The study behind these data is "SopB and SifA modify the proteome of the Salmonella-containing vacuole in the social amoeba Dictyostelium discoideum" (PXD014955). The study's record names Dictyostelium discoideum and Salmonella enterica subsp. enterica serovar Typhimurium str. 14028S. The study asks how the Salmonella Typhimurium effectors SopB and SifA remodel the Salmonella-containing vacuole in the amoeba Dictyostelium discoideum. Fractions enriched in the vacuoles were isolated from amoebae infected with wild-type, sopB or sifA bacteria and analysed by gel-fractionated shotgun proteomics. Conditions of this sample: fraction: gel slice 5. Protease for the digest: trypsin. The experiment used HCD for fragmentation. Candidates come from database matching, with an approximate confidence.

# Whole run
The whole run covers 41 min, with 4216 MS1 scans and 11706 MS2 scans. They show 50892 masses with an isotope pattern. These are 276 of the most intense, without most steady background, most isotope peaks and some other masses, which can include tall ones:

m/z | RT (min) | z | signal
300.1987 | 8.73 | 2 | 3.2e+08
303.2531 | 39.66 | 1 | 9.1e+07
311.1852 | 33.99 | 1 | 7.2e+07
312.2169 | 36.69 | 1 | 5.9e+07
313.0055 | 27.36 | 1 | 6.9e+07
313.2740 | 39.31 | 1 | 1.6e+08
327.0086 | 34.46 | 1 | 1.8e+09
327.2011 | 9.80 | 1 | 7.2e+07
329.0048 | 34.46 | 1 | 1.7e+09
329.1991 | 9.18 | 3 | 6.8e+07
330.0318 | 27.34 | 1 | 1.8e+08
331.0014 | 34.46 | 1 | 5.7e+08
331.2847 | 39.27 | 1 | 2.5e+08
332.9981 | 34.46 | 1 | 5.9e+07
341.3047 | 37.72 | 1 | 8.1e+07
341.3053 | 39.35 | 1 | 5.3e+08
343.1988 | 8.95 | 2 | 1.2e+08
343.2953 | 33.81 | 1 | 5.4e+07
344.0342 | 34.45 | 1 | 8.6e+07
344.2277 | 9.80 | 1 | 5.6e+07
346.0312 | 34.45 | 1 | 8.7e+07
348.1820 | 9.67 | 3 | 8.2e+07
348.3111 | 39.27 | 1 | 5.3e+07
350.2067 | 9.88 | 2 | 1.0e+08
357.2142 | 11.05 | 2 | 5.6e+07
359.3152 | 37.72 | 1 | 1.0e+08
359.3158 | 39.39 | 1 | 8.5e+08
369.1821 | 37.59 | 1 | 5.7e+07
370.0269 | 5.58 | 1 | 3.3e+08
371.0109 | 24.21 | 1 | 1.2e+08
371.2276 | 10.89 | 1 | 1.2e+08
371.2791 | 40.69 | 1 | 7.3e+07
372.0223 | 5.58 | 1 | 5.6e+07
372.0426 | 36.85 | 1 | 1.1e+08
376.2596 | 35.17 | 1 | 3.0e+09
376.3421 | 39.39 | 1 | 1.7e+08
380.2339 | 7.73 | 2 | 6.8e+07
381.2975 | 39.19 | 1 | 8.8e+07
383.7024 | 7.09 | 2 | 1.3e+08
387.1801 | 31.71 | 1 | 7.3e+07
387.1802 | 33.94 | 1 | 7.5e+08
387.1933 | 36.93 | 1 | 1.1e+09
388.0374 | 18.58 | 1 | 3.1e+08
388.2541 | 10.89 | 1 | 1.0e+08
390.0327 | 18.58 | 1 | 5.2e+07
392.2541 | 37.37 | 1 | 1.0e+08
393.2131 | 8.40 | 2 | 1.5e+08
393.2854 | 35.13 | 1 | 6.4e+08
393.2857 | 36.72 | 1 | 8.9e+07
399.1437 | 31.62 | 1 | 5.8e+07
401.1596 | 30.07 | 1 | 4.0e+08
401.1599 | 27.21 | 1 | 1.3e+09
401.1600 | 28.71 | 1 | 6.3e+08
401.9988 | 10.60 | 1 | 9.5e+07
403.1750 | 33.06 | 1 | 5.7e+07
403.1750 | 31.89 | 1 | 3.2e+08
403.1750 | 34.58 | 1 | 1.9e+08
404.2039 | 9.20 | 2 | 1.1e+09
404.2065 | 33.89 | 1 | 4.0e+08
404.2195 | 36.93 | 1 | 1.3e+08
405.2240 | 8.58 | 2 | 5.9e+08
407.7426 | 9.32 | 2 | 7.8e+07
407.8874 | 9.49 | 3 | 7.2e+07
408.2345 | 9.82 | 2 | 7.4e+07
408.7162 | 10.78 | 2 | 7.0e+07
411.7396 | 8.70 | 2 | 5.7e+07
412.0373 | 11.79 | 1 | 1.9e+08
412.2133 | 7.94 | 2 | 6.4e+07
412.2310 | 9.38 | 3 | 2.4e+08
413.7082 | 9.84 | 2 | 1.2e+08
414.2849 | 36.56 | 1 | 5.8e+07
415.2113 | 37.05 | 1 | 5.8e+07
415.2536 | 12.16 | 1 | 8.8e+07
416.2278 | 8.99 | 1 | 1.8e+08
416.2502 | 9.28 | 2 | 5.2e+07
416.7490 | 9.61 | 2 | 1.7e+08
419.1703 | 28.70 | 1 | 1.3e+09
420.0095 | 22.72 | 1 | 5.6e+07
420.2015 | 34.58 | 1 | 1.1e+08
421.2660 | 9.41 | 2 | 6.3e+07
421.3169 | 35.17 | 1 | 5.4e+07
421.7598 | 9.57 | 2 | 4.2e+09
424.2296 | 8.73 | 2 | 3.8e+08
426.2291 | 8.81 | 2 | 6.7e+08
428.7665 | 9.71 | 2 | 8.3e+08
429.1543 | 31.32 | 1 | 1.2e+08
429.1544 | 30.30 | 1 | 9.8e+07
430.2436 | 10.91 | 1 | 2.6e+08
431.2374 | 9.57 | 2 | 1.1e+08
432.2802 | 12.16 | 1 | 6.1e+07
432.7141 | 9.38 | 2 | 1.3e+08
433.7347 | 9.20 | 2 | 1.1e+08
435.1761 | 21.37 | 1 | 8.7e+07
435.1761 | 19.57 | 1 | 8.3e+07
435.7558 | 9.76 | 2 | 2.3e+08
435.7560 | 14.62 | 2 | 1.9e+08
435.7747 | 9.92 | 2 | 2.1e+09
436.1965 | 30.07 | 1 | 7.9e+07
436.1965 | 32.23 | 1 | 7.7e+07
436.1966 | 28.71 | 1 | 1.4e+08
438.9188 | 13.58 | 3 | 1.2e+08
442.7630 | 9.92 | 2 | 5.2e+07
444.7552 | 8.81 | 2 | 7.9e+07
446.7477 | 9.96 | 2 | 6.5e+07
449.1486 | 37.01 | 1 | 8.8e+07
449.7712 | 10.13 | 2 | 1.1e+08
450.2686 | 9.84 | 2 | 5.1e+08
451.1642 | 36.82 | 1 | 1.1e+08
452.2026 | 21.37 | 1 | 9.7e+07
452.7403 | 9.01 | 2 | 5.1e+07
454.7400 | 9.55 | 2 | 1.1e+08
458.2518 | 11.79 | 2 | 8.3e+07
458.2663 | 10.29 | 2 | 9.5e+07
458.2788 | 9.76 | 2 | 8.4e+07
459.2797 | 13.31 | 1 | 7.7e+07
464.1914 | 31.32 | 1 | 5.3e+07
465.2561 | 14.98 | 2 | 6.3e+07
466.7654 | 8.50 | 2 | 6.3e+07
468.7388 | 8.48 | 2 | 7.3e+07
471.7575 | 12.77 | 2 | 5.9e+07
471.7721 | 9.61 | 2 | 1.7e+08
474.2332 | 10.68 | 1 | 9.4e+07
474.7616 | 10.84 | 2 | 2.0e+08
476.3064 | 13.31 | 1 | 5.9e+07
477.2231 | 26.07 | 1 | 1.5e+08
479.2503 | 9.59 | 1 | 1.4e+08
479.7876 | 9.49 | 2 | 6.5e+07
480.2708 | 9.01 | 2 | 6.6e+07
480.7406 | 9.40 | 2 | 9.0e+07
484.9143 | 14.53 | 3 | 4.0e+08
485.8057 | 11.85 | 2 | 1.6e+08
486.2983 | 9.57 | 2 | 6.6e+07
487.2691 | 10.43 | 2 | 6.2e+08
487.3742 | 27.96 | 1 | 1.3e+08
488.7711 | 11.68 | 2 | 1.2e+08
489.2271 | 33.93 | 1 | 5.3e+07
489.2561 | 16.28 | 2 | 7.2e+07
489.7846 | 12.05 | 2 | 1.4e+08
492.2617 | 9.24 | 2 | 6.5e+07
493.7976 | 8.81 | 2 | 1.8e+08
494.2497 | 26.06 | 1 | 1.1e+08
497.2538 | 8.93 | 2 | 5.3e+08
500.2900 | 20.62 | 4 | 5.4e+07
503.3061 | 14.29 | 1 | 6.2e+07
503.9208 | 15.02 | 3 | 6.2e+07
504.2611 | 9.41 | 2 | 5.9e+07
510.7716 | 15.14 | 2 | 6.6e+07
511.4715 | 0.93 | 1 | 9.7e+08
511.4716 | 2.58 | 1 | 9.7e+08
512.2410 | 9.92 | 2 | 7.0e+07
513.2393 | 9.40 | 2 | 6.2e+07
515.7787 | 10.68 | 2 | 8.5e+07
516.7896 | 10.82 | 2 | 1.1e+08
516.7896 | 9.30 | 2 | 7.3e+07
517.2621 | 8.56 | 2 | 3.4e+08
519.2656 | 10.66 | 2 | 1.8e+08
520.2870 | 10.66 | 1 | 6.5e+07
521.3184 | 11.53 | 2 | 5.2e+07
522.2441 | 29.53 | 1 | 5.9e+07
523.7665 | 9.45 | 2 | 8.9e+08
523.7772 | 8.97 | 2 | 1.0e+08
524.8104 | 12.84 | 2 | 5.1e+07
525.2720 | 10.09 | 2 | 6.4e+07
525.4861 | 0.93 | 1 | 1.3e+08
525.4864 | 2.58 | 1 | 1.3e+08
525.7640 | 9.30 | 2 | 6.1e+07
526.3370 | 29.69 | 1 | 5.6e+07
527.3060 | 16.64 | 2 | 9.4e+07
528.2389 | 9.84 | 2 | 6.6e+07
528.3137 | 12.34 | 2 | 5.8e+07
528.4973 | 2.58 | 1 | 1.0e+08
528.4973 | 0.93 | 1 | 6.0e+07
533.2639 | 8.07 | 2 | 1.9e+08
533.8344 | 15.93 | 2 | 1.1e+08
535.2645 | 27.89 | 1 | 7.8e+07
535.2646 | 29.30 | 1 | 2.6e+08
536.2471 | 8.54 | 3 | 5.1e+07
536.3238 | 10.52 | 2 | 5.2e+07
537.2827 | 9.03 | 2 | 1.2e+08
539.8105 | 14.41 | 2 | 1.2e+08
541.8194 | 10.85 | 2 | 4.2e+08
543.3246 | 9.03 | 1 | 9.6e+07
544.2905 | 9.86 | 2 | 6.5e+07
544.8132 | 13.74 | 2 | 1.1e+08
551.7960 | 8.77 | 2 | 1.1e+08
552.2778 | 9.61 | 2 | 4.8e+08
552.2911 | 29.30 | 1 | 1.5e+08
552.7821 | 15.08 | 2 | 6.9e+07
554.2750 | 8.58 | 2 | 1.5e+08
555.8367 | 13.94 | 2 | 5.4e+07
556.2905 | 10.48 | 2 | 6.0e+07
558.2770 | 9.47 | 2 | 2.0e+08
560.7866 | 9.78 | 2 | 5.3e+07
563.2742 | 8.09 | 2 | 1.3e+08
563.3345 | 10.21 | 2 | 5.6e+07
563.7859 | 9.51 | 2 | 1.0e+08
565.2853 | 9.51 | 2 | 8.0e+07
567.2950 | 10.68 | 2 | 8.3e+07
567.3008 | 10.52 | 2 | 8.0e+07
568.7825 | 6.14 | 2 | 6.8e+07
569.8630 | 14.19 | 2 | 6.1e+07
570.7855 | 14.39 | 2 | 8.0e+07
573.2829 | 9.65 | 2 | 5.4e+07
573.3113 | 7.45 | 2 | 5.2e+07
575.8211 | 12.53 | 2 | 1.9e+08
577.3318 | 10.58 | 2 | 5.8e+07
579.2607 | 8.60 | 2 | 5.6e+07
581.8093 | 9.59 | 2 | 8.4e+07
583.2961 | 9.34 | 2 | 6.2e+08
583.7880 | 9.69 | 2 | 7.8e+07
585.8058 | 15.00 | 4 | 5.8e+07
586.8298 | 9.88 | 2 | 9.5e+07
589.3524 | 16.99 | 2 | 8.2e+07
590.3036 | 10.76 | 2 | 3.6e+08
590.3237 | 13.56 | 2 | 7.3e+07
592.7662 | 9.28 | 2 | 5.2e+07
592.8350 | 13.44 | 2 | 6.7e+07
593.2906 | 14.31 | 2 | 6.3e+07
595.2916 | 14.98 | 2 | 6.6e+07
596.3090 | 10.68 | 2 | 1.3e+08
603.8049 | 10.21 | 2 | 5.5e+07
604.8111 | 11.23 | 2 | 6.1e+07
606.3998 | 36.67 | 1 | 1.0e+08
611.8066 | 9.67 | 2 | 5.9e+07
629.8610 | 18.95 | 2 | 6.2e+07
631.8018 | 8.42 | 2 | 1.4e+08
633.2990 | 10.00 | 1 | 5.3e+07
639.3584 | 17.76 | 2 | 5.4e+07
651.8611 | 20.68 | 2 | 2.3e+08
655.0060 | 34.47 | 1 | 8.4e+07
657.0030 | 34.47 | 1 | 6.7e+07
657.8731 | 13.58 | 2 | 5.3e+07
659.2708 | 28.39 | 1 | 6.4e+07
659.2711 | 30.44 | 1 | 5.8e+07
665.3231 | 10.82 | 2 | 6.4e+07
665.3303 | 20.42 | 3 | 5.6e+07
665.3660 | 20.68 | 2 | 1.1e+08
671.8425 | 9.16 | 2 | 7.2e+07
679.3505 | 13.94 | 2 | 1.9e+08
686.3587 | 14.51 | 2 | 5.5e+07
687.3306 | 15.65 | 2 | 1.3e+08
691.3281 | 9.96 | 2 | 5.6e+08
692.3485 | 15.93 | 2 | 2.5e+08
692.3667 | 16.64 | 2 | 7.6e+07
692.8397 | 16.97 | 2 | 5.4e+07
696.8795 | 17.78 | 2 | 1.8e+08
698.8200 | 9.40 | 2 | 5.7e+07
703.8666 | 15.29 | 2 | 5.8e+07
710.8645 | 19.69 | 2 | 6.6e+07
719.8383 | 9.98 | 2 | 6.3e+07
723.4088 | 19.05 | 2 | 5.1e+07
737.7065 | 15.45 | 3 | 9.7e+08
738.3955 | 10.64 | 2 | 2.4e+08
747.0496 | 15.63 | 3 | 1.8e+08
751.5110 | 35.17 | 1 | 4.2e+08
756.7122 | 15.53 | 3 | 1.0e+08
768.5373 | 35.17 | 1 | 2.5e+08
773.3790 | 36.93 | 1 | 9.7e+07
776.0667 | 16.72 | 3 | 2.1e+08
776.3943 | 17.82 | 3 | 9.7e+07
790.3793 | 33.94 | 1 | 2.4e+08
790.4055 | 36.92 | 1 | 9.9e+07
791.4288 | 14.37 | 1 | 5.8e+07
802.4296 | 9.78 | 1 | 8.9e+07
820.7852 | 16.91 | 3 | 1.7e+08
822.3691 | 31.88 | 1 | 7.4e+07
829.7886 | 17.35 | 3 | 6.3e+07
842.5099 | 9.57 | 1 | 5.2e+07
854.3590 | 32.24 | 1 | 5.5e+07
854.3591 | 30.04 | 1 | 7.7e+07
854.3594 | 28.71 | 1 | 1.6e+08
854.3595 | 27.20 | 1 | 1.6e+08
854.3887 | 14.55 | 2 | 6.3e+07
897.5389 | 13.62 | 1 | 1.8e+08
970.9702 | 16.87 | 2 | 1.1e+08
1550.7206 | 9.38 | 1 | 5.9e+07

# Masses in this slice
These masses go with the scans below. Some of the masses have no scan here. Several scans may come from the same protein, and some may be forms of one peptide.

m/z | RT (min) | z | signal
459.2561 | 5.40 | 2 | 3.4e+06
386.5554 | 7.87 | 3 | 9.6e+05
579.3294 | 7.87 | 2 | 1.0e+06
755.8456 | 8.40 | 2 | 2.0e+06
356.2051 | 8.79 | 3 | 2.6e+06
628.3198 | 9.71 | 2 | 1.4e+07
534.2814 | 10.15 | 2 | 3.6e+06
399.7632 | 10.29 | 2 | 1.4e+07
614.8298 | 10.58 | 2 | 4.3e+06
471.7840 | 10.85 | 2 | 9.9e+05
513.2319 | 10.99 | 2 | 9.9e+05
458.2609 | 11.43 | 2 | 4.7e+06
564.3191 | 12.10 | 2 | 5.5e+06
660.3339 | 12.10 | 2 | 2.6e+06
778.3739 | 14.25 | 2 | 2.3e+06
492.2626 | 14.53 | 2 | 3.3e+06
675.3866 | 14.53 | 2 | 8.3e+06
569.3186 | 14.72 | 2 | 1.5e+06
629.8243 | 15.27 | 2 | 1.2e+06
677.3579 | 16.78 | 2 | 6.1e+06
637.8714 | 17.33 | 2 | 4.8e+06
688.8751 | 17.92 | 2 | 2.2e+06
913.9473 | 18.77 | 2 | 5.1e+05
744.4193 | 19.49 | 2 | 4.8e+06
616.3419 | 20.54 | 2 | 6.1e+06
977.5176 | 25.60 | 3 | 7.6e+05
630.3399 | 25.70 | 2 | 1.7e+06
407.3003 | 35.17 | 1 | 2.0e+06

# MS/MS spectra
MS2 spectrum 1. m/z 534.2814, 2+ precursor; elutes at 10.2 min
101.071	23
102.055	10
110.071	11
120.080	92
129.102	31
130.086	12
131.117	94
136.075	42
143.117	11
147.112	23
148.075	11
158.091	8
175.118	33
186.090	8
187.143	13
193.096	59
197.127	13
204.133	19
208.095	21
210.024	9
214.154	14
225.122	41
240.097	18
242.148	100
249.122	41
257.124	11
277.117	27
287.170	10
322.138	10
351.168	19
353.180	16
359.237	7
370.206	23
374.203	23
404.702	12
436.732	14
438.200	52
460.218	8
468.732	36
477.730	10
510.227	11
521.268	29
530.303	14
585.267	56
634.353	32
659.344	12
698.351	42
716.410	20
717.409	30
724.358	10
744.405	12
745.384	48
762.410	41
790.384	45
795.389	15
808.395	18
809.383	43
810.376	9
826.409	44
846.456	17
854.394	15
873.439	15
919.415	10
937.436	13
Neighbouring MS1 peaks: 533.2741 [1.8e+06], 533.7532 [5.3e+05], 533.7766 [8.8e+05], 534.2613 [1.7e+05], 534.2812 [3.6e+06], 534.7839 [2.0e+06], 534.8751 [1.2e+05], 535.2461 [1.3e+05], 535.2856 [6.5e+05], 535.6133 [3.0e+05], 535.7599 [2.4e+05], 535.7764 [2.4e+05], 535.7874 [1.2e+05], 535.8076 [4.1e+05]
Peak annotations:
147.112: y1+
204.133: y2+
351.168: y3+
438.200: y4+
585.267: y5+
698.351: y6+
826.409: y7+
242.148: b2+
370.206: b3+
129.102: y1-H2O+
130.086: y1-NH3+
287.170: y3-CH4SO+
374.203: y4-CH4SO+
521.268: y5-CH4SO+
634.353: y6-CH4SO+
762.410: y7-CH4SO+
808.395: y7-H2O+
809.383: y7-NH3+
404.702: y7-H2O++
937.436: y8-NH3+
468.732: y8-H2O++
225.122: b2-NH3+
353.180: b3-NH3+
214.154: a2+
257.124: internal QQ
101.071: Q immonium
120.080: F immonium
Plausible peptides: {"LQQLFSM[+15.9949]GK": "99%"}
Protein: Aldehyde dehydrogenase family 3 comG (comG, Q54DG1)

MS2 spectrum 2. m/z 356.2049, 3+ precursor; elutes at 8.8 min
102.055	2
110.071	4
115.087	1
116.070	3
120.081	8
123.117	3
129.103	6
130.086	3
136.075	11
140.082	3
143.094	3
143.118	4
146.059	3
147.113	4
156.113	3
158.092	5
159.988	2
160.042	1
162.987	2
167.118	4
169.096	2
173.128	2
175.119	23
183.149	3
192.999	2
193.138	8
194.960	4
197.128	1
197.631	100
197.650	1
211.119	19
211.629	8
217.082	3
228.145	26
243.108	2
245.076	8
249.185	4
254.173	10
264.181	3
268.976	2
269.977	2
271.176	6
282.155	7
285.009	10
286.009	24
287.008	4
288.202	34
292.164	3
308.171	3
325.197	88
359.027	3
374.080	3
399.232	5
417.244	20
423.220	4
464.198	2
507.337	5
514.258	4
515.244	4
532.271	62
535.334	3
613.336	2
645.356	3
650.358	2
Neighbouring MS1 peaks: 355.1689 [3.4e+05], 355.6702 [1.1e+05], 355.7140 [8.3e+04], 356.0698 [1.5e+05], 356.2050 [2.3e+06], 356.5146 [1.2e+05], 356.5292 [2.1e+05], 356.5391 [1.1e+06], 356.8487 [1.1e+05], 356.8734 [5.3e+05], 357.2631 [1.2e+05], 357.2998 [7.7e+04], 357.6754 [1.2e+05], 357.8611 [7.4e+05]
Peak annotations:
175.119: y1+
288.202: y2+
417.244: y3+
532.271: y4+
645.356: y5+
228.145: b2+
325.197: b3+
211.629: b4++
535.334: b5+
650.358: b6+
158.092: y1-NH3+
271.176: y2-NH3+
399.232: y3-H2O+
514.258: y4-H2O+
515.244: y4-NH3+
211.119: b2-NH3+
308.171: b3-NH3+
507.337: a5+
217.082: internal DE-CO
245.076: internal DE
423.220: internal PPID
102.055: E immonium
Plausible peptides: {"ARPPIDELR": "99%"}
Protein: Crystal protein (cryS, P21837)

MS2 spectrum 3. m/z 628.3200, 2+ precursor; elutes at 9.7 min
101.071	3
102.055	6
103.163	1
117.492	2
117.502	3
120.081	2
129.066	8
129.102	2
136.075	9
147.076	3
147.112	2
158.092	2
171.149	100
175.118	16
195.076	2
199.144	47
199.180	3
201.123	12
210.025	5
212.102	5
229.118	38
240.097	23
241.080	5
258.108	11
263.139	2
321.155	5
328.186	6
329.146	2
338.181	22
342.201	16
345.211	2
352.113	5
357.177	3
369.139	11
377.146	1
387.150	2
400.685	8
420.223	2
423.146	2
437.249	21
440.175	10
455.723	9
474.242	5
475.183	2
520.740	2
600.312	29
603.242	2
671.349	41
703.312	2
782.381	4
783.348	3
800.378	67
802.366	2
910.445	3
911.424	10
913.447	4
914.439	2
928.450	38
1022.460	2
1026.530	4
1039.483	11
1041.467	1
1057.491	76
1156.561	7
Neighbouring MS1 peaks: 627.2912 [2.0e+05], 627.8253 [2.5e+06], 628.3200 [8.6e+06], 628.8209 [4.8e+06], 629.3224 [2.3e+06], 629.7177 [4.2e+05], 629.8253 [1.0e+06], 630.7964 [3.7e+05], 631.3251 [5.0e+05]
Peak annotations:
175.118: y1+
338.181: y2+
437.249: y3+
600.312: y4+
671.349: y5+
928.450: y7+
1057.491: y8+
1156.561: y9+
199.144: b2+
328.186: b3+
158.092: y1-NH3+
321.155: y2-NH3+
420.223: y3-NH3+
782.381: y6-H2O+
910.445: y7-H2O+
911.424: y7-NH3+
455.723: y7-H2O++
1039.483: y8-H2O+
520.740: y8-NH3++
802.366: b7-NH3+
171.149: a2+
240.097: internal EQ-H2O
258.108: internal EQ
263.139: internal YV
329.146: internal QEA
357.177: internal VEQ
369.139: internal EQE-H2O
387.150: internal EQE
101.071: Q immonium
102.055: E immonium
136.075: Y immonium
Plausible peptides: {"VVEQEAYVYR": "99%"}
Protein: Eukaryotic translation initiation factor 3 subunit E (eif3E, Q54CC5)
Probable second peptide in the scan: VEIIPNDQGNR/2 at m/z 627.83, with b2+ 229.118, b3+ 342.201, y4+ 474.242, y6+ 703.312, y8+ 913.447, y9+ 1026.530

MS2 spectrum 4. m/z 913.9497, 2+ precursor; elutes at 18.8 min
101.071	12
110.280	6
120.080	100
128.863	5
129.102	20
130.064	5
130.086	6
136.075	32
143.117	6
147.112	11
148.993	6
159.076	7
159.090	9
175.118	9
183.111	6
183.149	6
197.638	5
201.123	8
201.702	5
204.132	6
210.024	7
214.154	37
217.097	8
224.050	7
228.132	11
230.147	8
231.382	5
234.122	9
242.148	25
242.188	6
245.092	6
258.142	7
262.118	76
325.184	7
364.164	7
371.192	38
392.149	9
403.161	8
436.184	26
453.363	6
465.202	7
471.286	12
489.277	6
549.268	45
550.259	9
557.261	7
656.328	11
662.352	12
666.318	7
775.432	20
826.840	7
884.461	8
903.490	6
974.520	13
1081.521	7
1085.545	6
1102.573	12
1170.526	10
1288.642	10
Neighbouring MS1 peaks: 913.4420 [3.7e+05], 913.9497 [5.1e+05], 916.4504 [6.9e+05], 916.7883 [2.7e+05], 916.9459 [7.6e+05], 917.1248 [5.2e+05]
Peak annotations:
147.112: y1+
436.184: y3+
549.268: y4+
662.352: y5+
775.432: y6+
903.490: y7+
974.520: y8+
1102.573: y9+
1288.642: y11+
262.118: b2+
129.102: y1-H2O+
130.086: y1-NH3+
258.142: y2-H2O+
1085.545: y9-NH3+
245.092: b2-NH3+
234.122: a2+
214.154: internal QL-CO
242.148: internal QL
403.161: internal LC[+57.0215]E
101.071: Q immonium
120.080: F immonium
Plausible peptides: {"FNFEDAQAQLILC[+57.0215]EK at M+1": "90%"}
Protein: Eukaryotic translation initiation factor 3 subunit E (eif3E, Q54CC5)

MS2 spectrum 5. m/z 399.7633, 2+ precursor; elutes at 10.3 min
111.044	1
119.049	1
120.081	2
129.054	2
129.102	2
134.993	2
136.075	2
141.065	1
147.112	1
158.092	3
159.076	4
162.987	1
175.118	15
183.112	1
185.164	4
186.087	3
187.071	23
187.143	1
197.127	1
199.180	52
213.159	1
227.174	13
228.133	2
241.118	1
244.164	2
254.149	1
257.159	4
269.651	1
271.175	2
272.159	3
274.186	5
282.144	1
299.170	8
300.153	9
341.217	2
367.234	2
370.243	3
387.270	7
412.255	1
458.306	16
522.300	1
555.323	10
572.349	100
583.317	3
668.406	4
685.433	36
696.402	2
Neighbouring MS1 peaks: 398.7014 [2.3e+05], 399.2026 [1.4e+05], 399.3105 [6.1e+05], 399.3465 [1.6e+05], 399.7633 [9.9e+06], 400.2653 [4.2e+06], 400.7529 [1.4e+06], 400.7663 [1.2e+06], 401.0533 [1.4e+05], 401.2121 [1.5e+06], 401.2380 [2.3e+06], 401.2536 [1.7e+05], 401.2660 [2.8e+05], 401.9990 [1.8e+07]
Peak annotations:
175.118: y1+
274.186: y2+
387.270: y3+
458.306: y4+
572.349: y5+
685.433: y6+
227.174: b2+
341.217: b3+
412.255: b4+
158.092: y1-NH3+
257.159: y2-NH3+
370.243: y3-NH3+
555.323: y5-NH3+
668.406: y6-NH3+
199.180: a2+
185.164: internal LV-CO
186.087: internal NA
213.159: internal LV
228.133: internal LN
299.170: internal LNA
Plausible peptides: {"ILNALVR": "95%"}
Protein: Eukaryotic translation initiation factor 3 subunit E (eif3E, Q54CC5)

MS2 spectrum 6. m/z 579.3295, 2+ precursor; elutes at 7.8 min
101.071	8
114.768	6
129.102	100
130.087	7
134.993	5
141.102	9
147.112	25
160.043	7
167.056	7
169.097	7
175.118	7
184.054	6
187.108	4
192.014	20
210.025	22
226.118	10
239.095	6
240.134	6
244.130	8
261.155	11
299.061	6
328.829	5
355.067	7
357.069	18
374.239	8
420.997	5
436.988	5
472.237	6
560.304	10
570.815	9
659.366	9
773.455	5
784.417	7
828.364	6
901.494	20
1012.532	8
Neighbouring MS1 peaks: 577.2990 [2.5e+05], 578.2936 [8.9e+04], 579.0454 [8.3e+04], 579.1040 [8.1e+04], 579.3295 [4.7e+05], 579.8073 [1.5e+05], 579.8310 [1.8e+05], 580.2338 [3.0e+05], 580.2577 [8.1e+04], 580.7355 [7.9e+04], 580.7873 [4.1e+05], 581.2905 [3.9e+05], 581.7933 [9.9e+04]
Peak annotations:
147.112: y1+
261.155: y2+
374.239: y3+
560.304: y5+
659.366: y6+
901.494: y8+
784.417: b7+
129.102: y1-H2O+
130.087: y1-NH3+
244.130: y2-NH3+
1012.532: y9-NH3+
240.134: b2-NH3+
570.815: prec-NH3++
101.071: Q immonium
Plausible peptides: {"KQELVGELNK": "99%"}
Protein: Eukaryotic translation initiation factor 3 subunit E (eif3E, Q54CC5)

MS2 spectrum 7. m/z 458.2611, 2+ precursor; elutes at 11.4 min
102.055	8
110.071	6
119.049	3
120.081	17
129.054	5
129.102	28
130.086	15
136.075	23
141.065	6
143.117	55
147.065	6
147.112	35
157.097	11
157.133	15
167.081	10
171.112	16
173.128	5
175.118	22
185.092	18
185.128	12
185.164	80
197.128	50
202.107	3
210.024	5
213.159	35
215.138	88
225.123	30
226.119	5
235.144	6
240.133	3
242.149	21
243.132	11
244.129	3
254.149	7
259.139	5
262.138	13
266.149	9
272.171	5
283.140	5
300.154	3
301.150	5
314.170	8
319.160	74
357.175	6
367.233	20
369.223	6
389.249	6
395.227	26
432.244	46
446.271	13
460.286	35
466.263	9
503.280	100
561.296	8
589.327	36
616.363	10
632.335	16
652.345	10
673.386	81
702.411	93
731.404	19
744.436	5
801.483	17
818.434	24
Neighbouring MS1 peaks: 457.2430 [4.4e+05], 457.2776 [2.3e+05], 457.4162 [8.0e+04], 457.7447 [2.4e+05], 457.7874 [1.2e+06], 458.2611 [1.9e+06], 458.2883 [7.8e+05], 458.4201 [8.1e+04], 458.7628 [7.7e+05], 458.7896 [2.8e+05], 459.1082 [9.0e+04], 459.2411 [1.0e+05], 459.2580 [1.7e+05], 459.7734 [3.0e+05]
Peak annotations:
147.112: y1+
262.138: y2+
319.160: y3+
432.244: y4+
503.280: y5+
616.363: y6+
673.386: y7+
243.132: b2+
300.154: b3+
129.102: y1-H2O+
130.086: y1-NH3+
244.129: y2-H2O+
301.150: y3-H2O+
225.123: b2-H2O+
395.227: b4-H2O+
466.263: b5-H2O+
102.055: a1+
215.138: a2+
143.117: internal LG-CO
157.133: internal LA-CO
171.112: internal LG
185.128: internal LA
242.149: internal GLA
357.175: internal AIGD
Plausible peptides: {"ELGLAIGDK": "99%"}
Protein: Crystal protein (cryS, P21837)

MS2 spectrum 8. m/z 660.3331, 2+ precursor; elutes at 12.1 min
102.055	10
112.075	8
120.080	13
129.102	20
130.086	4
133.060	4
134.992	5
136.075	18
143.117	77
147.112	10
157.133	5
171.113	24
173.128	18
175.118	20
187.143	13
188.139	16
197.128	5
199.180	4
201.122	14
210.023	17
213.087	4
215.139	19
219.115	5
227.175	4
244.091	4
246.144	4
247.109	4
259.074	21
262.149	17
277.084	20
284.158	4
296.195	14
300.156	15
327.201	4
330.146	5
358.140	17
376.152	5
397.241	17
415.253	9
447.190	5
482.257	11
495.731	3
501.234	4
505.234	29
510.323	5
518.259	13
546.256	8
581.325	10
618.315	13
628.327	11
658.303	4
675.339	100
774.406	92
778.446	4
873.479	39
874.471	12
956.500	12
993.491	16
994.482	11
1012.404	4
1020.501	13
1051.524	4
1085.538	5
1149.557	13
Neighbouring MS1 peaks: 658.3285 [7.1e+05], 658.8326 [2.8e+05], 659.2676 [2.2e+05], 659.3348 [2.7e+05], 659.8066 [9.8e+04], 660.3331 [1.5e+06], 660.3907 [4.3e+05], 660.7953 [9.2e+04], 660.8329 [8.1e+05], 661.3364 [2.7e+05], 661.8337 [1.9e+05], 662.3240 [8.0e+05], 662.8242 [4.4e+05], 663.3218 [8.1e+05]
Peak annotations:
175.118: y1+
262.149: y2+
505.234: y4+
618.315: y5+
675.339: y6+
774.406: y7+
873.479: y8+
1020.501: y9+
1149.557: y10+
171.113: b2+
300.156: b3+
447.190: b4+
546.256: b5+
658.303: y6-NH3+
482.257: b5-CH4SO+
581.325: b6-CH4SO+
143.117: a2+
518.259: a5+
219.115: internal M[+15.9949]V-CO
244.091: internal NE
247.109: internal M[+15.9949]V
259.074: internal EM[+15.9949]-H2O
277.084: internal EM[+15.9949]
358.140: internal EM[+15.9949]V-H2O
376.152: internal EM[+15.9949]V
102.055: E immonium
Plausible peptides: {"GIEM[+15.9949]VVGINESR": "99%"}
Protein: Eukaryotic translation initiation factor 3 subunit E (eif3E, Q54CC5)

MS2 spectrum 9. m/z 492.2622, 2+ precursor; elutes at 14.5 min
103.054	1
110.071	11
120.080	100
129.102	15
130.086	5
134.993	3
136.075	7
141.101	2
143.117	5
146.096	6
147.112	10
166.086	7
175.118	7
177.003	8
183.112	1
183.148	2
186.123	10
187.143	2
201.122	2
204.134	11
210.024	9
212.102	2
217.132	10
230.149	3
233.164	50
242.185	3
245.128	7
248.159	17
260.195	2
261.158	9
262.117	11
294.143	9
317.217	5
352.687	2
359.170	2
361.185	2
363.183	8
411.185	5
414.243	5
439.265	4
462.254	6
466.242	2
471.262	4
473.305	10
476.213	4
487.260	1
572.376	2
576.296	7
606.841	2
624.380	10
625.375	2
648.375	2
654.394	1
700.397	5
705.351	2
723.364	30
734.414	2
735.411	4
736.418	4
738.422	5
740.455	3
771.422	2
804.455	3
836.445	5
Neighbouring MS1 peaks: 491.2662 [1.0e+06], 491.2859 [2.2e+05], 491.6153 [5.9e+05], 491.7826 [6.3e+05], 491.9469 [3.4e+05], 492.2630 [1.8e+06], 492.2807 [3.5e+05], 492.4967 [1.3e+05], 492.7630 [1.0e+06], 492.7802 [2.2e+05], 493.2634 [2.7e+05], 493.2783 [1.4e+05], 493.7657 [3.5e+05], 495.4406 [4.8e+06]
Peak annotations:
147.112: y1+
248.159: y2+
363.183: y3+
462.254: y4+
576.296: y5+
723.364: y6+
836.445: y7+
261.158: b2+
129.102: y1-H2O+
130.086: y1-NH3+
230.149: y2-H2O+
705.351: y6-H2O+
233.164: a2+
262.117: internal FN
361.185: internal FNV
476.213: internal FNVD
120.080: F immonium
Plausible peptides: {"FLFNVDTK": "99%"}
Protein: Protein YIPF1 homolog (yipf1, Q54TS4)

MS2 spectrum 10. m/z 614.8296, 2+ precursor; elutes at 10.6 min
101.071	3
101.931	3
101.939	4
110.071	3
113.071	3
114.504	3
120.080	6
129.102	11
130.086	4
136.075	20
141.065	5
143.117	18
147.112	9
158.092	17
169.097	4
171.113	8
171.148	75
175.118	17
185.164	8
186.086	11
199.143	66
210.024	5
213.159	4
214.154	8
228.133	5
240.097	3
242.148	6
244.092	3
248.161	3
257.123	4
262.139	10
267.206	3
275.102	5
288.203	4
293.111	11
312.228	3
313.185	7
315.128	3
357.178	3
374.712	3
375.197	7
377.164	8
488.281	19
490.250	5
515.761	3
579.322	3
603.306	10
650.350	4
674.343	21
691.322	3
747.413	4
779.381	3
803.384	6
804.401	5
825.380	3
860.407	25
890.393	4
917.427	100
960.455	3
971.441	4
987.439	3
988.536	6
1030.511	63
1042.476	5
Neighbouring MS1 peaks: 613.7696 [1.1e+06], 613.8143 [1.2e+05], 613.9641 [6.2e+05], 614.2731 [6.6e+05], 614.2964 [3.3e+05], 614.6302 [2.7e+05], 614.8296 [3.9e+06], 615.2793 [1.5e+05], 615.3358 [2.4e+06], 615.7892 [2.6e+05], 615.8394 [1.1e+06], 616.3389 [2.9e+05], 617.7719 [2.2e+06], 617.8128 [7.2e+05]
Peak annotations:
175.118: y1+
375.197: y3+
488.281: y4+
603.306: y5+
674.343: y6+
803.384: y7+
860.407: y8+
917.427: y9+
1030.511: y10+
515.761: y10++
199.143: b2+
312.228: b3+
158.092: y1-NH3+
171.148: a2+
143.117: internal IG-CO
171.113: internal IG
185.164: internal VI-CO
213.159: internal VI
228.133: internal IGG
244.092: internal GGE
315.128: internal GGEA
357.178: internal IGGE
Plausible peptides: {"VVIGGEADIAER": "99%"}
Protein: Aldehyde dehydrogenase family 3 comG (comG, Q54DG1)

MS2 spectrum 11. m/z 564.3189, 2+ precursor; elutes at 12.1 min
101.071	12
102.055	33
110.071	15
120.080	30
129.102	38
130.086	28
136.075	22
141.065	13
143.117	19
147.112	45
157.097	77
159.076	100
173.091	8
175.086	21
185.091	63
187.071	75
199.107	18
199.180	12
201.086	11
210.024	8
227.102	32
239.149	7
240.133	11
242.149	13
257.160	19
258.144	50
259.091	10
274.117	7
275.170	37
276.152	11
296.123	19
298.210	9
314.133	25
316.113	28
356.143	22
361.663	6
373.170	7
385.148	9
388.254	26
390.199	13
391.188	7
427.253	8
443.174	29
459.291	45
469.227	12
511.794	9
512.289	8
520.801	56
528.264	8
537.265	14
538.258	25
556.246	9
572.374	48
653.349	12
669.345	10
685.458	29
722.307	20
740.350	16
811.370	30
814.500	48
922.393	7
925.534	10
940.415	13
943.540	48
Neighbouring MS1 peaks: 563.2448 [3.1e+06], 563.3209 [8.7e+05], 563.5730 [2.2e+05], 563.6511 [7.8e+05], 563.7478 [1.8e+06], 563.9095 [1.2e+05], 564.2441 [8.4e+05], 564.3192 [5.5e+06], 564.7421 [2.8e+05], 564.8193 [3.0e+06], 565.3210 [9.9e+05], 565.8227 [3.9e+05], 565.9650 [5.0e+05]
Peak annotations:
147.112: y1+
275.170: y2+
388.254: y3+
459.291: y4+
572.374: y5+
685.458: y6+
814.500: y7+
943.540: y8+
520.801: y9++
185.091: b2+
314.133: b3+
443.174: b4+
669.345: b6+
129.102: y1-H2O+
130.086: y1-NH3+
257.160: y2-H2O+
258.144: y2-NH3+
925.534: y8-H2O+
511.794: y9-H2O++
512.289: y9-NH3++
296.123: b3-H2O+
157.097: a2+
199.107: internal PE-CO
227.102: internal PE
242.149: internal IQ
259.091: internal EE
298.210: internal ILA
356.143: internal PEE
427.253: internal EILA
469.227: internal PEEI
653.349: internal PEEILA
101.071: Q immonium
102.055: E immonium
Plausible peptides: {"SPEEILAIQK": "99%"}
Protein: Crystal protein (cryS, P21837)

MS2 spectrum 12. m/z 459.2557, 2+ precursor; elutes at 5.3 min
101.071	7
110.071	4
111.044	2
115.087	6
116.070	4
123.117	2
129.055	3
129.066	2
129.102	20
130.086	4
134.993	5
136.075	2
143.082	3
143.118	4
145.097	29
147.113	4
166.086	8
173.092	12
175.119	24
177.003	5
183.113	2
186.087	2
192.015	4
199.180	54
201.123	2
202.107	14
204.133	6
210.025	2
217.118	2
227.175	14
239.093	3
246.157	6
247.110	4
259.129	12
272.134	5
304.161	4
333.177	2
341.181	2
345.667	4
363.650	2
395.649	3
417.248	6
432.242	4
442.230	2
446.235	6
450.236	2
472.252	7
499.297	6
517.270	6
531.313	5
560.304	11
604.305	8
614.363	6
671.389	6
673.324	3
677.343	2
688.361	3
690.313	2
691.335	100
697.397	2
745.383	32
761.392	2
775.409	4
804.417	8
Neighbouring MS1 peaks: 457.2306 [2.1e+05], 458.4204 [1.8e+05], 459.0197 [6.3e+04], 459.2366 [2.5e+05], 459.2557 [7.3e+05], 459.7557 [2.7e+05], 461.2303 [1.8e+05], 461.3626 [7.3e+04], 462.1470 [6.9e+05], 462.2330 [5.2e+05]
Peak annotations:
175.119: y1+
304.161: y2+
446.235: y4+
517.270: y5+
604.305: y6+
691.335: y7+
804.417: y8+
227.175: b2+
673.324: y7-H2O+
199.180: a2+
115.087: internal AA-CO
143.082: internal AA
183.113: internal IS-H2O
201.123: internal IS
Plausible peptides: {"IISSAAAER": "99%"}
Protein: Aldehyde dehydrogenase family 3 comG (comG, Q54DG1)

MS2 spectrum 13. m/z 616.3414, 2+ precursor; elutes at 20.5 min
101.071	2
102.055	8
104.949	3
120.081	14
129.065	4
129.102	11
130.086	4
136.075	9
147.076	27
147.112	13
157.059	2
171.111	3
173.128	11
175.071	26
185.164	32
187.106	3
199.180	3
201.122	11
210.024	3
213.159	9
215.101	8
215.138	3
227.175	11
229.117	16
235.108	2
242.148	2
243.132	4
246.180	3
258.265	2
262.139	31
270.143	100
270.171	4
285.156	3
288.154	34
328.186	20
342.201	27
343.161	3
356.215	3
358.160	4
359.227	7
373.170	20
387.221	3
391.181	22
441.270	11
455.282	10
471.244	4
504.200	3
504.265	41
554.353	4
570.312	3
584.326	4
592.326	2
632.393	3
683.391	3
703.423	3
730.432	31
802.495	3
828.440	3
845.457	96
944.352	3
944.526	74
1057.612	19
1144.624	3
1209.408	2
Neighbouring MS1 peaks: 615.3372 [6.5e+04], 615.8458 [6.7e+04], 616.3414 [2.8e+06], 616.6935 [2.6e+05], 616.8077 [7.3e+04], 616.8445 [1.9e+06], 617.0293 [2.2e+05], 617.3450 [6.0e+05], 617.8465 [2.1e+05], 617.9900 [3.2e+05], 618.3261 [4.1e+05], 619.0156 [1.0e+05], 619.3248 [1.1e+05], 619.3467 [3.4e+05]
Peak annotations:
147.112: y1+
262.139: y2+
391.181: y3+
504.265: y4+
730.432: y6+
845.457: y7+
944.526: y8+
1057.612: y9+
175.071: b2+
288.154: b3+
387.221: b4+
129.102: y1-H2O+
130.086: y1-NH3+
373.170: y3-H2O+
157.059: b2-H2O+
270.143: b3-H2O+
147.076: a2+
359.227: a4+
173.128: internal SL-CO
185.164: internal LV-CO
187.106: internal VD-CO
199.180: internal LL-CO
201.122: internal SL
213.159: internal LV
215.101: internal VD
215.138: internal LE-CO
227.175: internal LL
229.117: internal DL
243.132: internal LE
328.186: internal LVD
342.201: internal DLL
356.215: internal LLE
358.160: internal LED
441.270: internal LVDL
455.282: internal DLLL
471.244: internal LLED
102.055: E immonium
Plausible peptides: {"SSLVDLLLEDK": "99%"}
Protein: Eukaryotic translation initiation factor 3 subunit E (eif3E, Q54CC5)

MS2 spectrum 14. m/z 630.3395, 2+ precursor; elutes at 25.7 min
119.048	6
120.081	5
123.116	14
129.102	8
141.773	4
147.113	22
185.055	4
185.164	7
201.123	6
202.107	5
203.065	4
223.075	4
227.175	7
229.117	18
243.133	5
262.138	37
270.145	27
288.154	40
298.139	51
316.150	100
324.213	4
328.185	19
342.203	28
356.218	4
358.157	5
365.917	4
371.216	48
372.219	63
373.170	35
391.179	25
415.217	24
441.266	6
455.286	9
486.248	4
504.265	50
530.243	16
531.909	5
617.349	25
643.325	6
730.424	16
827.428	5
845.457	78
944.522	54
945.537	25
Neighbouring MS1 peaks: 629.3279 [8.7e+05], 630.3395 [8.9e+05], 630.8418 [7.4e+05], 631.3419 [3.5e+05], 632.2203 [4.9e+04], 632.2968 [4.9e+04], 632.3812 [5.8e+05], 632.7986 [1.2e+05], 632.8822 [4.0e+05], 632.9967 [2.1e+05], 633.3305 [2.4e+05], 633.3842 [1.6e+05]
Against scan 13, this peptide measures about 28.00 Da heavier. Recurring here: scan 13's y1+, y2+, y3+, y4+, y6+, y7+ and y8+. Moved by the same mass: scan 13's b2+ to 203.065, b3+ to 316.150, b4+ to 415.217.
Peak annotations:
147.113: y1+
262.138: y2+
391.179: y3+
504.265: y4+
617.349: y5+
730.424: y6+
845.457: y7+
944.522: y8+
203.065: b2+
316.150: b3+
415.217: b4+
530.243: b5+
643.325: b6+
129.102: y1-H2O+
373.170: y3-H2O+
486.248: y4-H2O+
185.055: b2-H2O+
298.139: b3-H2O+
288.154: a3+
201.123: internal SL
227.175: internal LL
229.117: internal DL
243.133: internal LE
328.185: internal LVD
342.203: internal DLL
356.218: internal LLE
358.157: internal LED
441.266: internal LVDL
455.286: internal DLLL
Plausible peptides: {"[+27.9949]-SSLVDLLLEDK": "80%"}
Protein: Eukaryotic translation initiation factor 3 subunit E (eif3E, Q54CC5), if the peptide is right

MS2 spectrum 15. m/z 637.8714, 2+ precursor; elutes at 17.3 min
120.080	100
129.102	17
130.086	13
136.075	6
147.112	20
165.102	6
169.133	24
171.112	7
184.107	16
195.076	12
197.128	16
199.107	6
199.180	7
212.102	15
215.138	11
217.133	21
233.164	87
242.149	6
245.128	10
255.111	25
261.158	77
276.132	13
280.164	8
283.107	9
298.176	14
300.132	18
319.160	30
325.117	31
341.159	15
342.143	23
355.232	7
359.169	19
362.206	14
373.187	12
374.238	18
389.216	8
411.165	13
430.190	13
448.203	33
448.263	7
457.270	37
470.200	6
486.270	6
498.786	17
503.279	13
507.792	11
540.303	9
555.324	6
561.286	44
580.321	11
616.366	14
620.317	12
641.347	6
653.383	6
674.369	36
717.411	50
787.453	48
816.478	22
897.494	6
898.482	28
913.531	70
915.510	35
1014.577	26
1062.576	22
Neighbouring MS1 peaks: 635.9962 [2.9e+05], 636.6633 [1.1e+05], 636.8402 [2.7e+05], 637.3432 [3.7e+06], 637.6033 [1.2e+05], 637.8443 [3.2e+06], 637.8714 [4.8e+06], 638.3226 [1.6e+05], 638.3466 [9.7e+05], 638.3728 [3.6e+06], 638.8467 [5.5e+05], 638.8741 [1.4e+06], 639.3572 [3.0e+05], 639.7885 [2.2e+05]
Peak annotations:
147.112: y1+
374.238: y4+
503.279: y5+
616.366: y6+
717.411: y7+
816.478: y8+
913.531: y9+
457.270: y9++
507.792: y10++
261.158: b2+
362.206: b3+
1014.577: b9+
129.102: y1-H2O+
130.086: y1-NH3+
448.263: y9-H2O++
498.786: y10-H2O++
555.324: y11-H2O++
233.164: a2+
169.133: internal PV-CO
171.112: internal LG
197.128: internal PV
199.107: internal TP
215.138: internal LT
280.164: internal TPV-H2O
298.176: internal TPV
540.303: internal PVTLE
653.383: internal PVTLEL
120.080: F immonium
Plausible peptides: {"FLTPVTLELGGK": "99%"}
Protein: Aldehyde dehydrogenase family 3 comG (comG, Q54DG1)
Probable second peptide in the scan: NPFQLIIEGDK/2 at m/z 637.34, with b2+ 212.102, y3+ 319.160, b3+ 359.169, y4+ 448.203, y5+ 561.286, y6+ 674.369, y7+ 787.453, y8+ 915.510, y9+ 1062.576

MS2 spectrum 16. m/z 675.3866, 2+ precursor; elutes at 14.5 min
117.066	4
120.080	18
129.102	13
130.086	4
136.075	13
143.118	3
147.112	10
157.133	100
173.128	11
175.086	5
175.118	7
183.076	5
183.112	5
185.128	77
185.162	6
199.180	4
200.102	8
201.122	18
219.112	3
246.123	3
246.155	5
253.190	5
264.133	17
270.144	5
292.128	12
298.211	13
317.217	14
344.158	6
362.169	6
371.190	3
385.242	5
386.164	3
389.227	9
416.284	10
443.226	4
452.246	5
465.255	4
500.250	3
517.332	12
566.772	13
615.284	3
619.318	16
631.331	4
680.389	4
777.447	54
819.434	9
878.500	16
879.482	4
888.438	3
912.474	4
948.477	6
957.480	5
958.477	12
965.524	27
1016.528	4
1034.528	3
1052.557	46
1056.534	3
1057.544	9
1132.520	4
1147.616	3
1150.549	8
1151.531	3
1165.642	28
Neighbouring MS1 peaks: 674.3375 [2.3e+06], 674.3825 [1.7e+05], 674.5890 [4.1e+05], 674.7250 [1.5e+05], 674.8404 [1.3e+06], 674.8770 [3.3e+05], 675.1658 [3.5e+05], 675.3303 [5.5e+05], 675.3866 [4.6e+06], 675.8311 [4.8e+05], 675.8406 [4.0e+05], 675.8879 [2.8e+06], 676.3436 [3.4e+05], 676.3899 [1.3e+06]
Peak annotations:
147.112: y1+
317.217: y3+
416.284: y4+
517.332: y5+
680.389: y6+
777.447: y7+
389.227: y7++
878.500: y8+
965.524: y9+
1052.557: y10+
1165.642: y11+
185.128: b2+
298.211: b3+
385.242: b4+
129.102: y1-H2O+
130.086: y1-NH3+
157.133: a2+
173.128: internal LS-CO
183.112: internal LS-H2O
201.122: internal LS
344.158: internal TPY-H2O
362.169: internal TPY
136.075: Y immonium
Plausible peptides: {"AILSSTPYTVGLK": "99%"}
Protein: Crystal protein (cryS, P21837)

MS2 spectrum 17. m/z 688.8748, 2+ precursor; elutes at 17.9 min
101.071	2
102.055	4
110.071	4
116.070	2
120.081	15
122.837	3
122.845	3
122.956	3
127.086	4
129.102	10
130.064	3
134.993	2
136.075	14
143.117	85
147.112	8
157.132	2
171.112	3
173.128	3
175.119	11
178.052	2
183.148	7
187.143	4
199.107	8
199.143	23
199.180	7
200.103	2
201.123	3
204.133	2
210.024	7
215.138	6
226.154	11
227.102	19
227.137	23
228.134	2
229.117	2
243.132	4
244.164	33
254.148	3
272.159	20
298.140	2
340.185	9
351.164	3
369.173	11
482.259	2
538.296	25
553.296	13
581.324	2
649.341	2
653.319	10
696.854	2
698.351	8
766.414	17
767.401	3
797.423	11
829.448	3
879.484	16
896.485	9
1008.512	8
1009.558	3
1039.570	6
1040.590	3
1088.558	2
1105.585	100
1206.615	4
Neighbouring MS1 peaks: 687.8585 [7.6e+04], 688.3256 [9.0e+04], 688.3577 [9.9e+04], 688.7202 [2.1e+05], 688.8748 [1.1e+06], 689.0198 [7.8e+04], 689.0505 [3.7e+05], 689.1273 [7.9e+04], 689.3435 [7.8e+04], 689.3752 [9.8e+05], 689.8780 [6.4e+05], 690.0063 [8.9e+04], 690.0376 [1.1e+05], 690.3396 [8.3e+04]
Peak annotations:
175.119: y1+
538.296: y4+
653.319: y5+
766.414: y6+
879.484: y7+
1105.585: y9+
553.296: y9++
1206.615: y10+
171.112: b1+
272.159: b2+
1039.570: b9+
1088.558: y9-NH3+
254.148: b2-H2O+
143.117: a1+
244.164: a2+
173.128: internal SI-CO
199.107: internal TP
201.123: internal SI
215.138: internal EI-CO
227.102: internal PE
229.117: internal LD
243.132: internal EI
340.185: internal PEI
102.055: E immonium
136.075: Y immonium
Plausible peptides: {"[+57.0215]-ITPEILDSIYR": "85%"}
Protein: Eukaryotic translation initiation factor 3 subunit E (eif3E, Q54CC5)

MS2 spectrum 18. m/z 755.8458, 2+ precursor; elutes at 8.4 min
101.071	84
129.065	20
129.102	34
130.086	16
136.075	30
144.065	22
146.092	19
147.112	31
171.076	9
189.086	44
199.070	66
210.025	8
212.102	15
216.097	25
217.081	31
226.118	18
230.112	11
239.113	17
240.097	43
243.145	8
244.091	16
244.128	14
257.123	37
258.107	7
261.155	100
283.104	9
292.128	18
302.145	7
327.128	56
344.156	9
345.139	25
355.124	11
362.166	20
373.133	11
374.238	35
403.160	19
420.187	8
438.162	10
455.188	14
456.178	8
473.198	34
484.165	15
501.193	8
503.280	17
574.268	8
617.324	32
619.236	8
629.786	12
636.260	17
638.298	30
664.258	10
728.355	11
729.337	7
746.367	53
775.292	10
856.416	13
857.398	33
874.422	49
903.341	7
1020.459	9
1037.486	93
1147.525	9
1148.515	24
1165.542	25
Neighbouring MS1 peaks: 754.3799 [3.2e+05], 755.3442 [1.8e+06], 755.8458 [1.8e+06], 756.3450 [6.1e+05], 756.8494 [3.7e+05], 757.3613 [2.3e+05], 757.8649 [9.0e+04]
Peak annotations:
147.112: y1+
261.155: y2+
374.238: y3+
503.280: y4+
617.324: y5+
746.367: y6+
874.422: y7+
1037.486: y8+
1165.542: y9+
217.081: b2+
345.139: b3+
473.198: b4+
636.260: b5+
129.102: y1-H2O+
130.086: y1-NH3+
243.145: y2-H2O+
244.128: y2-NH3+
728.355: y6-H2O+
729.337: y6-NH3+
856.416: y7-H2O+
857.398: y7-NH3+
1020.459: y8-NH3+
1147.525: y9-H2O+
1148.515: y9-NH3+
574.268: y9-H2O++
638.298: y10-H2O++
199.070: b2-H2O+
327.128: b3-H2O+
455.188: b4-H2O+
619.236: b5-NH3+
189.086: a2+
212.102: internal TQ-H2O
216.097: internal EN-CO
230.112: internal TQ
240.097: internal QE-H2O
244.091: internal EN
257.123: internal QQ
258.107: internal QE
292.128: internal QY
355.124: internal ENE-H2O
373.133: internal ENE
420.187: internal QQY
501.193: internal QENE
101.071: Q immonium
136.075: Y immonium
Plausible peptides: {"DTQQYQENEINK at M+1": "99%"}
Protein: Eukaryotic translation initiation factor 3 subunit E (eif3E, Q54CC5)

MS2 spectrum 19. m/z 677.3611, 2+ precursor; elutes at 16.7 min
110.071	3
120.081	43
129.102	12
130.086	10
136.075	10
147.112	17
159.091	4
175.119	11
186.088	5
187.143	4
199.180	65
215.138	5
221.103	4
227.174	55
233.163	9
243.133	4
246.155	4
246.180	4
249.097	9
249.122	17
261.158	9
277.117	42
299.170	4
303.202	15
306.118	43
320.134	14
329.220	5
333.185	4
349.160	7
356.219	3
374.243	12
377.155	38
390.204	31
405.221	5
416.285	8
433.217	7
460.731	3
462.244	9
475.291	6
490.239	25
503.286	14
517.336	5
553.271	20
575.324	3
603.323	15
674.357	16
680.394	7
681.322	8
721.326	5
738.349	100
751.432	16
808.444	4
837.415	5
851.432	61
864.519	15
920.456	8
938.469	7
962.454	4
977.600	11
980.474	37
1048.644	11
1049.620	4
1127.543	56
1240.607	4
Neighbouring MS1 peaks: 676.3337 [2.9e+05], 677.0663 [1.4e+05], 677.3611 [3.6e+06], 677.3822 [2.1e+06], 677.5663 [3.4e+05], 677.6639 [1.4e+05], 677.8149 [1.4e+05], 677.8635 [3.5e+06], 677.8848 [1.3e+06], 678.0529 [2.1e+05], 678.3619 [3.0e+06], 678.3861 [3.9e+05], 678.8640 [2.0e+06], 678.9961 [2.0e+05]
Peak annotations:
175.119: y1+
246.155: y2+
333.185: y3+
390.204: y4+
553.271: y5+
681.322: y6+
738.349: y7+
851.432: y8+
980.474: y9+
1127.543: y10+
227.174: b2+
374.243: b3+
503.286: b4+
721.326: y7-NH3+
962.454: y9-H2O+
199.180: a2+
475.291: a4+
186.088: internal GQ
215.138: internal EI-CO
233.163: internal LF-CO
243.133: internal EI
249.122: internal FE-CO
261.158: internal LF
277.117: internal FE
299.170: internal IGQ
120.081: F immonium
136.075: Y immonium
Plausible peptides: {"LLFEIGQYGSAR": "99%"}
Protein: Eukaryotic translation initiation factor 3 subunit E (eif3E, Q54CC5)

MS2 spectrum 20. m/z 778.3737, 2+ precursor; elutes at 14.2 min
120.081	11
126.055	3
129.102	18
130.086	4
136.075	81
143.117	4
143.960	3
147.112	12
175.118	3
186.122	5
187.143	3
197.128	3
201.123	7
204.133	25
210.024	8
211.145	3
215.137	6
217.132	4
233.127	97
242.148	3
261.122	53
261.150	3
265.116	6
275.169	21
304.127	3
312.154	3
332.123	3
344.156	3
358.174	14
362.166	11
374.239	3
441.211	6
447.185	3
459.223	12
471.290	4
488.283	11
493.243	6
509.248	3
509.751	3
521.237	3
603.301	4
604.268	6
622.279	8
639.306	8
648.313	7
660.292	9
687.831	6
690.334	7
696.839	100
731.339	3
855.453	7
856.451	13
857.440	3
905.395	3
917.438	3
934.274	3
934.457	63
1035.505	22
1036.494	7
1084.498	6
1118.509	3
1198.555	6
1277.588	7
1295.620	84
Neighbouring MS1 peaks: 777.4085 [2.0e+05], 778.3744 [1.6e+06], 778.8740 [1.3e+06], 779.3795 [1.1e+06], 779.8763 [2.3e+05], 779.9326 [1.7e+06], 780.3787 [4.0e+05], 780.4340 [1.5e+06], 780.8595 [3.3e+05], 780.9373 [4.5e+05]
Peak annotations:
147.112: y1+
204.133: y2+
275.169: y3+
374.239: y4+
488.283: y5+
603.301: y6+
690.334: y7+
934.457: y9+
1035.505: y10+
1295.620: y12+
648.313: y12++
696.839: y13++
261.122: b2+
358.174: b3+
521.237: b4+
622.279: b5+
129.102: y1-H2O+
130.086: y1-NH3+
186.122: y2-H2O+
917.438: y9-NH3+
459.223: y9-NH3++
509.248: y10-H2O++
639.306: y12-H2O++
687.831: y13-H2O++
604.268: b5-H2O+
233.127: a2+
493.243: a4+
265.116: internal YT
344.156: internal PYT-H2O
362.166: internal PYT
447.185: internal PFSD
660.292: internal PFSDNV
120.081: F immonium
136.075: Y immonium
509.751: y10-H2O++ M+1
Plausible peptides: {"YPPYTPFSDNVAGK": "99%"}
Protein: Aldehyde dehydrogenase family 3 comG (comG, Q54DG1)

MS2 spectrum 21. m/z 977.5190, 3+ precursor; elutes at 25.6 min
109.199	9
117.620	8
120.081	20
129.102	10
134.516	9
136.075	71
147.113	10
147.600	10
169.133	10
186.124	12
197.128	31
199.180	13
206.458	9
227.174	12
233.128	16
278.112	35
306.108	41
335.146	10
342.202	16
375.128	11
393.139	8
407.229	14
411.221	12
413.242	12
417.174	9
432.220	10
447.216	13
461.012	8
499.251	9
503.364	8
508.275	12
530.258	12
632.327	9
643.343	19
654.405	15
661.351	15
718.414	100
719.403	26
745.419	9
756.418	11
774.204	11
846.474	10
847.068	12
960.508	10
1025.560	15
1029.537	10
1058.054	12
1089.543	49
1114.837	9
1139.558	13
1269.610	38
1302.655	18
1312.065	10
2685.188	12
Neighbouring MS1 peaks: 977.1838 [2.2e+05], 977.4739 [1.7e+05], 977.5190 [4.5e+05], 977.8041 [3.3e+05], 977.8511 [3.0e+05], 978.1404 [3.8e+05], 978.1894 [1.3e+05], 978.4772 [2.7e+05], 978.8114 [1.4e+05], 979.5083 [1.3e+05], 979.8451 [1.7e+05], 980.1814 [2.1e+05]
Peak annotations:
147.113: y1+
407.229: y3+
508.275: y4+
718.414: y6+
846.474: y7+
1089.543: y9+
1302.655: y11+
227.174: b2+
342.202: b3+
413.242: b4+
661.351: b6+
960.508: b8+
129.102: y1-H2O+
1025.560: y9-CH4SO+
643.343: b6-H2O+
756.418: b7-H2O+
1029.537: b9-H2O+
199.180: a2+
411.221: internal PVVD
120.081: F immonium
Plausible peptides: {"ILDAFTIWSPVVDGINVNEQPLTM[+15.9949]IK at M+1": "90%"}
Protein: Crystal protein (cryS, P21837)

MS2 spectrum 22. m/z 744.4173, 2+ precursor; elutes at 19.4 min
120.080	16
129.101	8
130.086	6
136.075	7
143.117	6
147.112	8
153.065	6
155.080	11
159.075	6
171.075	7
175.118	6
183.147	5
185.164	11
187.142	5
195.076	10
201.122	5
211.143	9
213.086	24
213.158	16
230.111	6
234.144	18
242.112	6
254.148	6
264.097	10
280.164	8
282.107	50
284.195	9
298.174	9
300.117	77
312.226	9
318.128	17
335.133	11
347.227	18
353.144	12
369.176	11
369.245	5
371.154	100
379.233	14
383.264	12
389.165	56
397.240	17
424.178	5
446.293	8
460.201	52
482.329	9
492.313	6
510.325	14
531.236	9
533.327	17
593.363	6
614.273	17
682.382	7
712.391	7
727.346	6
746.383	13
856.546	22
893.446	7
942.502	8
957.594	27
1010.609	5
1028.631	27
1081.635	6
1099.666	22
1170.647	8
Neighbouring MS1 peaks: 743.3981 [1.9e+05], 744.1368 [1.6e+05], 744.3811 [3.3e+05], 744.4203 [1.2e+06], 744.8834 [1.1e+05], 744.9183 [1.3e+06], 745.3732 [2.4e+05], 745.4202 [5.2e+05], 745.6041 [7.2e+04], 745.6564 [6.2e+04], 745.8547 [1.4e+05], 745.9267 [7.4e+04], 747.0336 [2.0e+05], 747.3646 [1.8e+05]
Peak annotations:
147.112: y1+
234.144: y2+
347.227: y3+
446.293: y4+
533.327: y5+
856.546: y8+
957.594: y9+
1028.631: y10+
1099.666: y11+
318.128: b3+
389.165: b4+
460.201: b5+
531.236: b6+
129.101: y1-H2O+
130.086: y1-NH3+
1010.609: y10-H2O+
213.086: b2-H2O+
300.117: b3-H2O+
371.154: b4-H2O+
614.273: b7-H2O+
159.075: internal SA
183.147: internal LP-CO
185.164: internal VI-CO
201.122: internal LS
211.143: internal LP
213.158: internal VI
230.111: internal SAA
280.164: internal PLS-H2O
298.174: internal PLS
397.240: internal PLSV
510.325: internal PLSVI
Plausible peptides: {"[+42.0106]-STSAAATLPLSVISK": "99%"}
Protein: Aldehyde dehydrogenase family 3 comG (comG, Q54DG1)

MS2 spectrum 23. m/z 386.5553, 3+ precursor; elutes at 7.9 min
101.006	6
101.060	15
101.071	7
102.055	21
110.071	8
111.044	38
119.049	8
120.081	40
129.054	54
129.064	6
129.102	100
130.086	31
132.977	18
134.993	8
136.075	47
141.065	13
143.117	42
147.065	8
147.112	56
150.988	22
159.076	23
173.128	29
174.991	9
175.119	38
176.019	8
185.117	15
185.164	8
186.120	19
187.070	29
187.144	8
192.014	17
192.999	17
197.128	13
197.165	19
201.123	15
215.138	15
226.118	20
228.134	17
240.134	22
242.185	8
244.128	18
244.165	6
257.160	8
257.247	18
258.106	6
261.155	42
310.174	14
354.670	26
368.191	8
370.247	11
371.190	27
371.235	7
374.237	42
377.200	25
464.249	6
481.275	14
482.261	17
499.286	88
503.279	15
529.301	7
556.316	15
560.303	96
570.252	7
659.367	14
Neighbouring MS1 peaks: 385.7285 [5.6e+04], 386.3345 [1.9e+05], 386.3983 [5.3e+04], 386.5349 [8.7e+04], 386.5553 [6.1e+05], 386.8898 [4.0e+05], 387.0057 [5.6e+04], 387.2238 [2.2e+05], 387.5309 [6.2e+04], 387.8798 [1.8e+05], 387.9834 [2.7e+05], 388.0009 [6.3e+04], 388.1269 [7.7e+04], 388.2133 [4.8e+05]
The same neutral mass as scan 6, at another charge and at about the same time. Recurring here: scan 6's y1+, y2+, y3+, y5+ and y6+.
Peak annotations:
147.112: y1+
261.155: y2+
374.237: y3+
503.279: y4+
560.303: y5+
659.367: y6+
257.160: b2+
499.286: b4+
129.102: y1-H2O+
130.086: y1-NH3+
244.128: y2-NH3+
240.134: b2-NH3+
368.191: b3-H2O+
481.275: b4-H2O+
482.261: b4-NH3+
371.190: internal QEL
101.071: Q immonium
102.055: E immonium
Plausible peptides: {"KQELVGELNK": "99%"}
Protein: Eukaryotic translation initiation factor 3 subunit E (eif3E, Q54CC5)

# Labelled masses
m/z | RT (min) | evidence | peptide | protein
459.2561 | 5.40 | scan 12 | IISSAAAER | comG
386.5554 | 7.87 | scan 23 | KQELVGELNK | eif3E
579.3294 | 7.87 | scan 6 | KQELVGELNK | eif3E
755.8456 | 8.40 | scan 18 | DTQQYQENEINK at M+1 | eif3E
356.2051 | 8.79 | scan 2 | ARPPIDELR | cryS
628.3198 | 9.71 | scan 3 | VVEQEAYVYR | eif3E
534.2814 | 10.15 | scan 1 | LQQLFSM[+15.9949]GK | comG
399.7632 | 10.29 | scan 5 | ILNALVR | eif3E
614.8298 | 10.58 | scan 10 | VVIGGEADIAER | comG
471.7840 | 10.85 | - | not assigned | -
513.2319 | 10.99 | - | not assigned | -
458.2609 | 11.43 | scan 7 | ELGLAIGDK | cryS
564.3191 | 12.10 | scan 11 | SPEEILAIQK | cryS
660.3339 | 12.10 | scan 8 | GIEM[+15.9949]VVGINESR | eif3E
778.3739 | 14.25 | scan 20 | YPPYTPFSDNVAGK | comG
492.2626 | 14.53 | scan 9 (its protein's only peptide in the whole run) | FLFNVDTK | yipf1 (rests on one peptide)
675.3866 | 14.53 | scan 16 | AILSSTPYTVGLK | cryS
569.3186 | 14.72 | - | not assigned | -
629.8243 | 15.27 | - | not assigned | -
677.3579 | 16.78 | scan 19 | LLFEIGQYGSAR | eif3E
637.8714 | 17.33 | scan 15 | FLTPVTLELGGK | comG
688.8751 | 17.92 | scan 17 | [+57.0215]-ITPEILDSIYR | eif3E
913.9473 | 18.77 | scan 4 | FNFEDAQAQLILC[+57.0215]EK at M+1 | eif3E
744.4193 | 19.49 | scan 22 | [+42.0106]-STSAAATLPLSVISK | comG
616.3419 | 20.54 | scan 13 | SSLVDLLLEDK | eif3E
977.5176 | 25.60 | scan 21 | ILDAFTIWSPVVDGINVNEQPLTM[+15.9949]IK at M+1 | cryS
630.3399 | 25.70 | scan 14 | [+27.9949]-SSLVDLLLEDK (uncertain) | eif3E, if the peptide is right
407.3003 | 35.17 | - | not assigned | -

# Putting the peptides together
- Scans 1, 10, 12, 15, 20 and 22: 6 peptides of Aldehyde dehydrogenase family 3 comG (comG, Q54DG1). These scans cover residues 2-16, 211-222, 293-322 and 451-464 of its 470 residues.
- Scans 2, 7, 11, 16 and 21: 5 peptides of Crystal protein (cryS, P21837). These scans cover residues 60-68, 237-249 and 279-323 of its 550 residues.
- Scans 3, 4, 5, 6, 8, 13, 17, 18, 19 and 23: 9 peptides of Eukaryotic translation initiation factor 3 subunit E (eif3E, Q54CC5). These scans cover residues 27-38, 71-80, 163-173, 177-188, 270-280, 315-331, 345-359 and 456-467 of its 525 residues. Scan 14 may belong here too.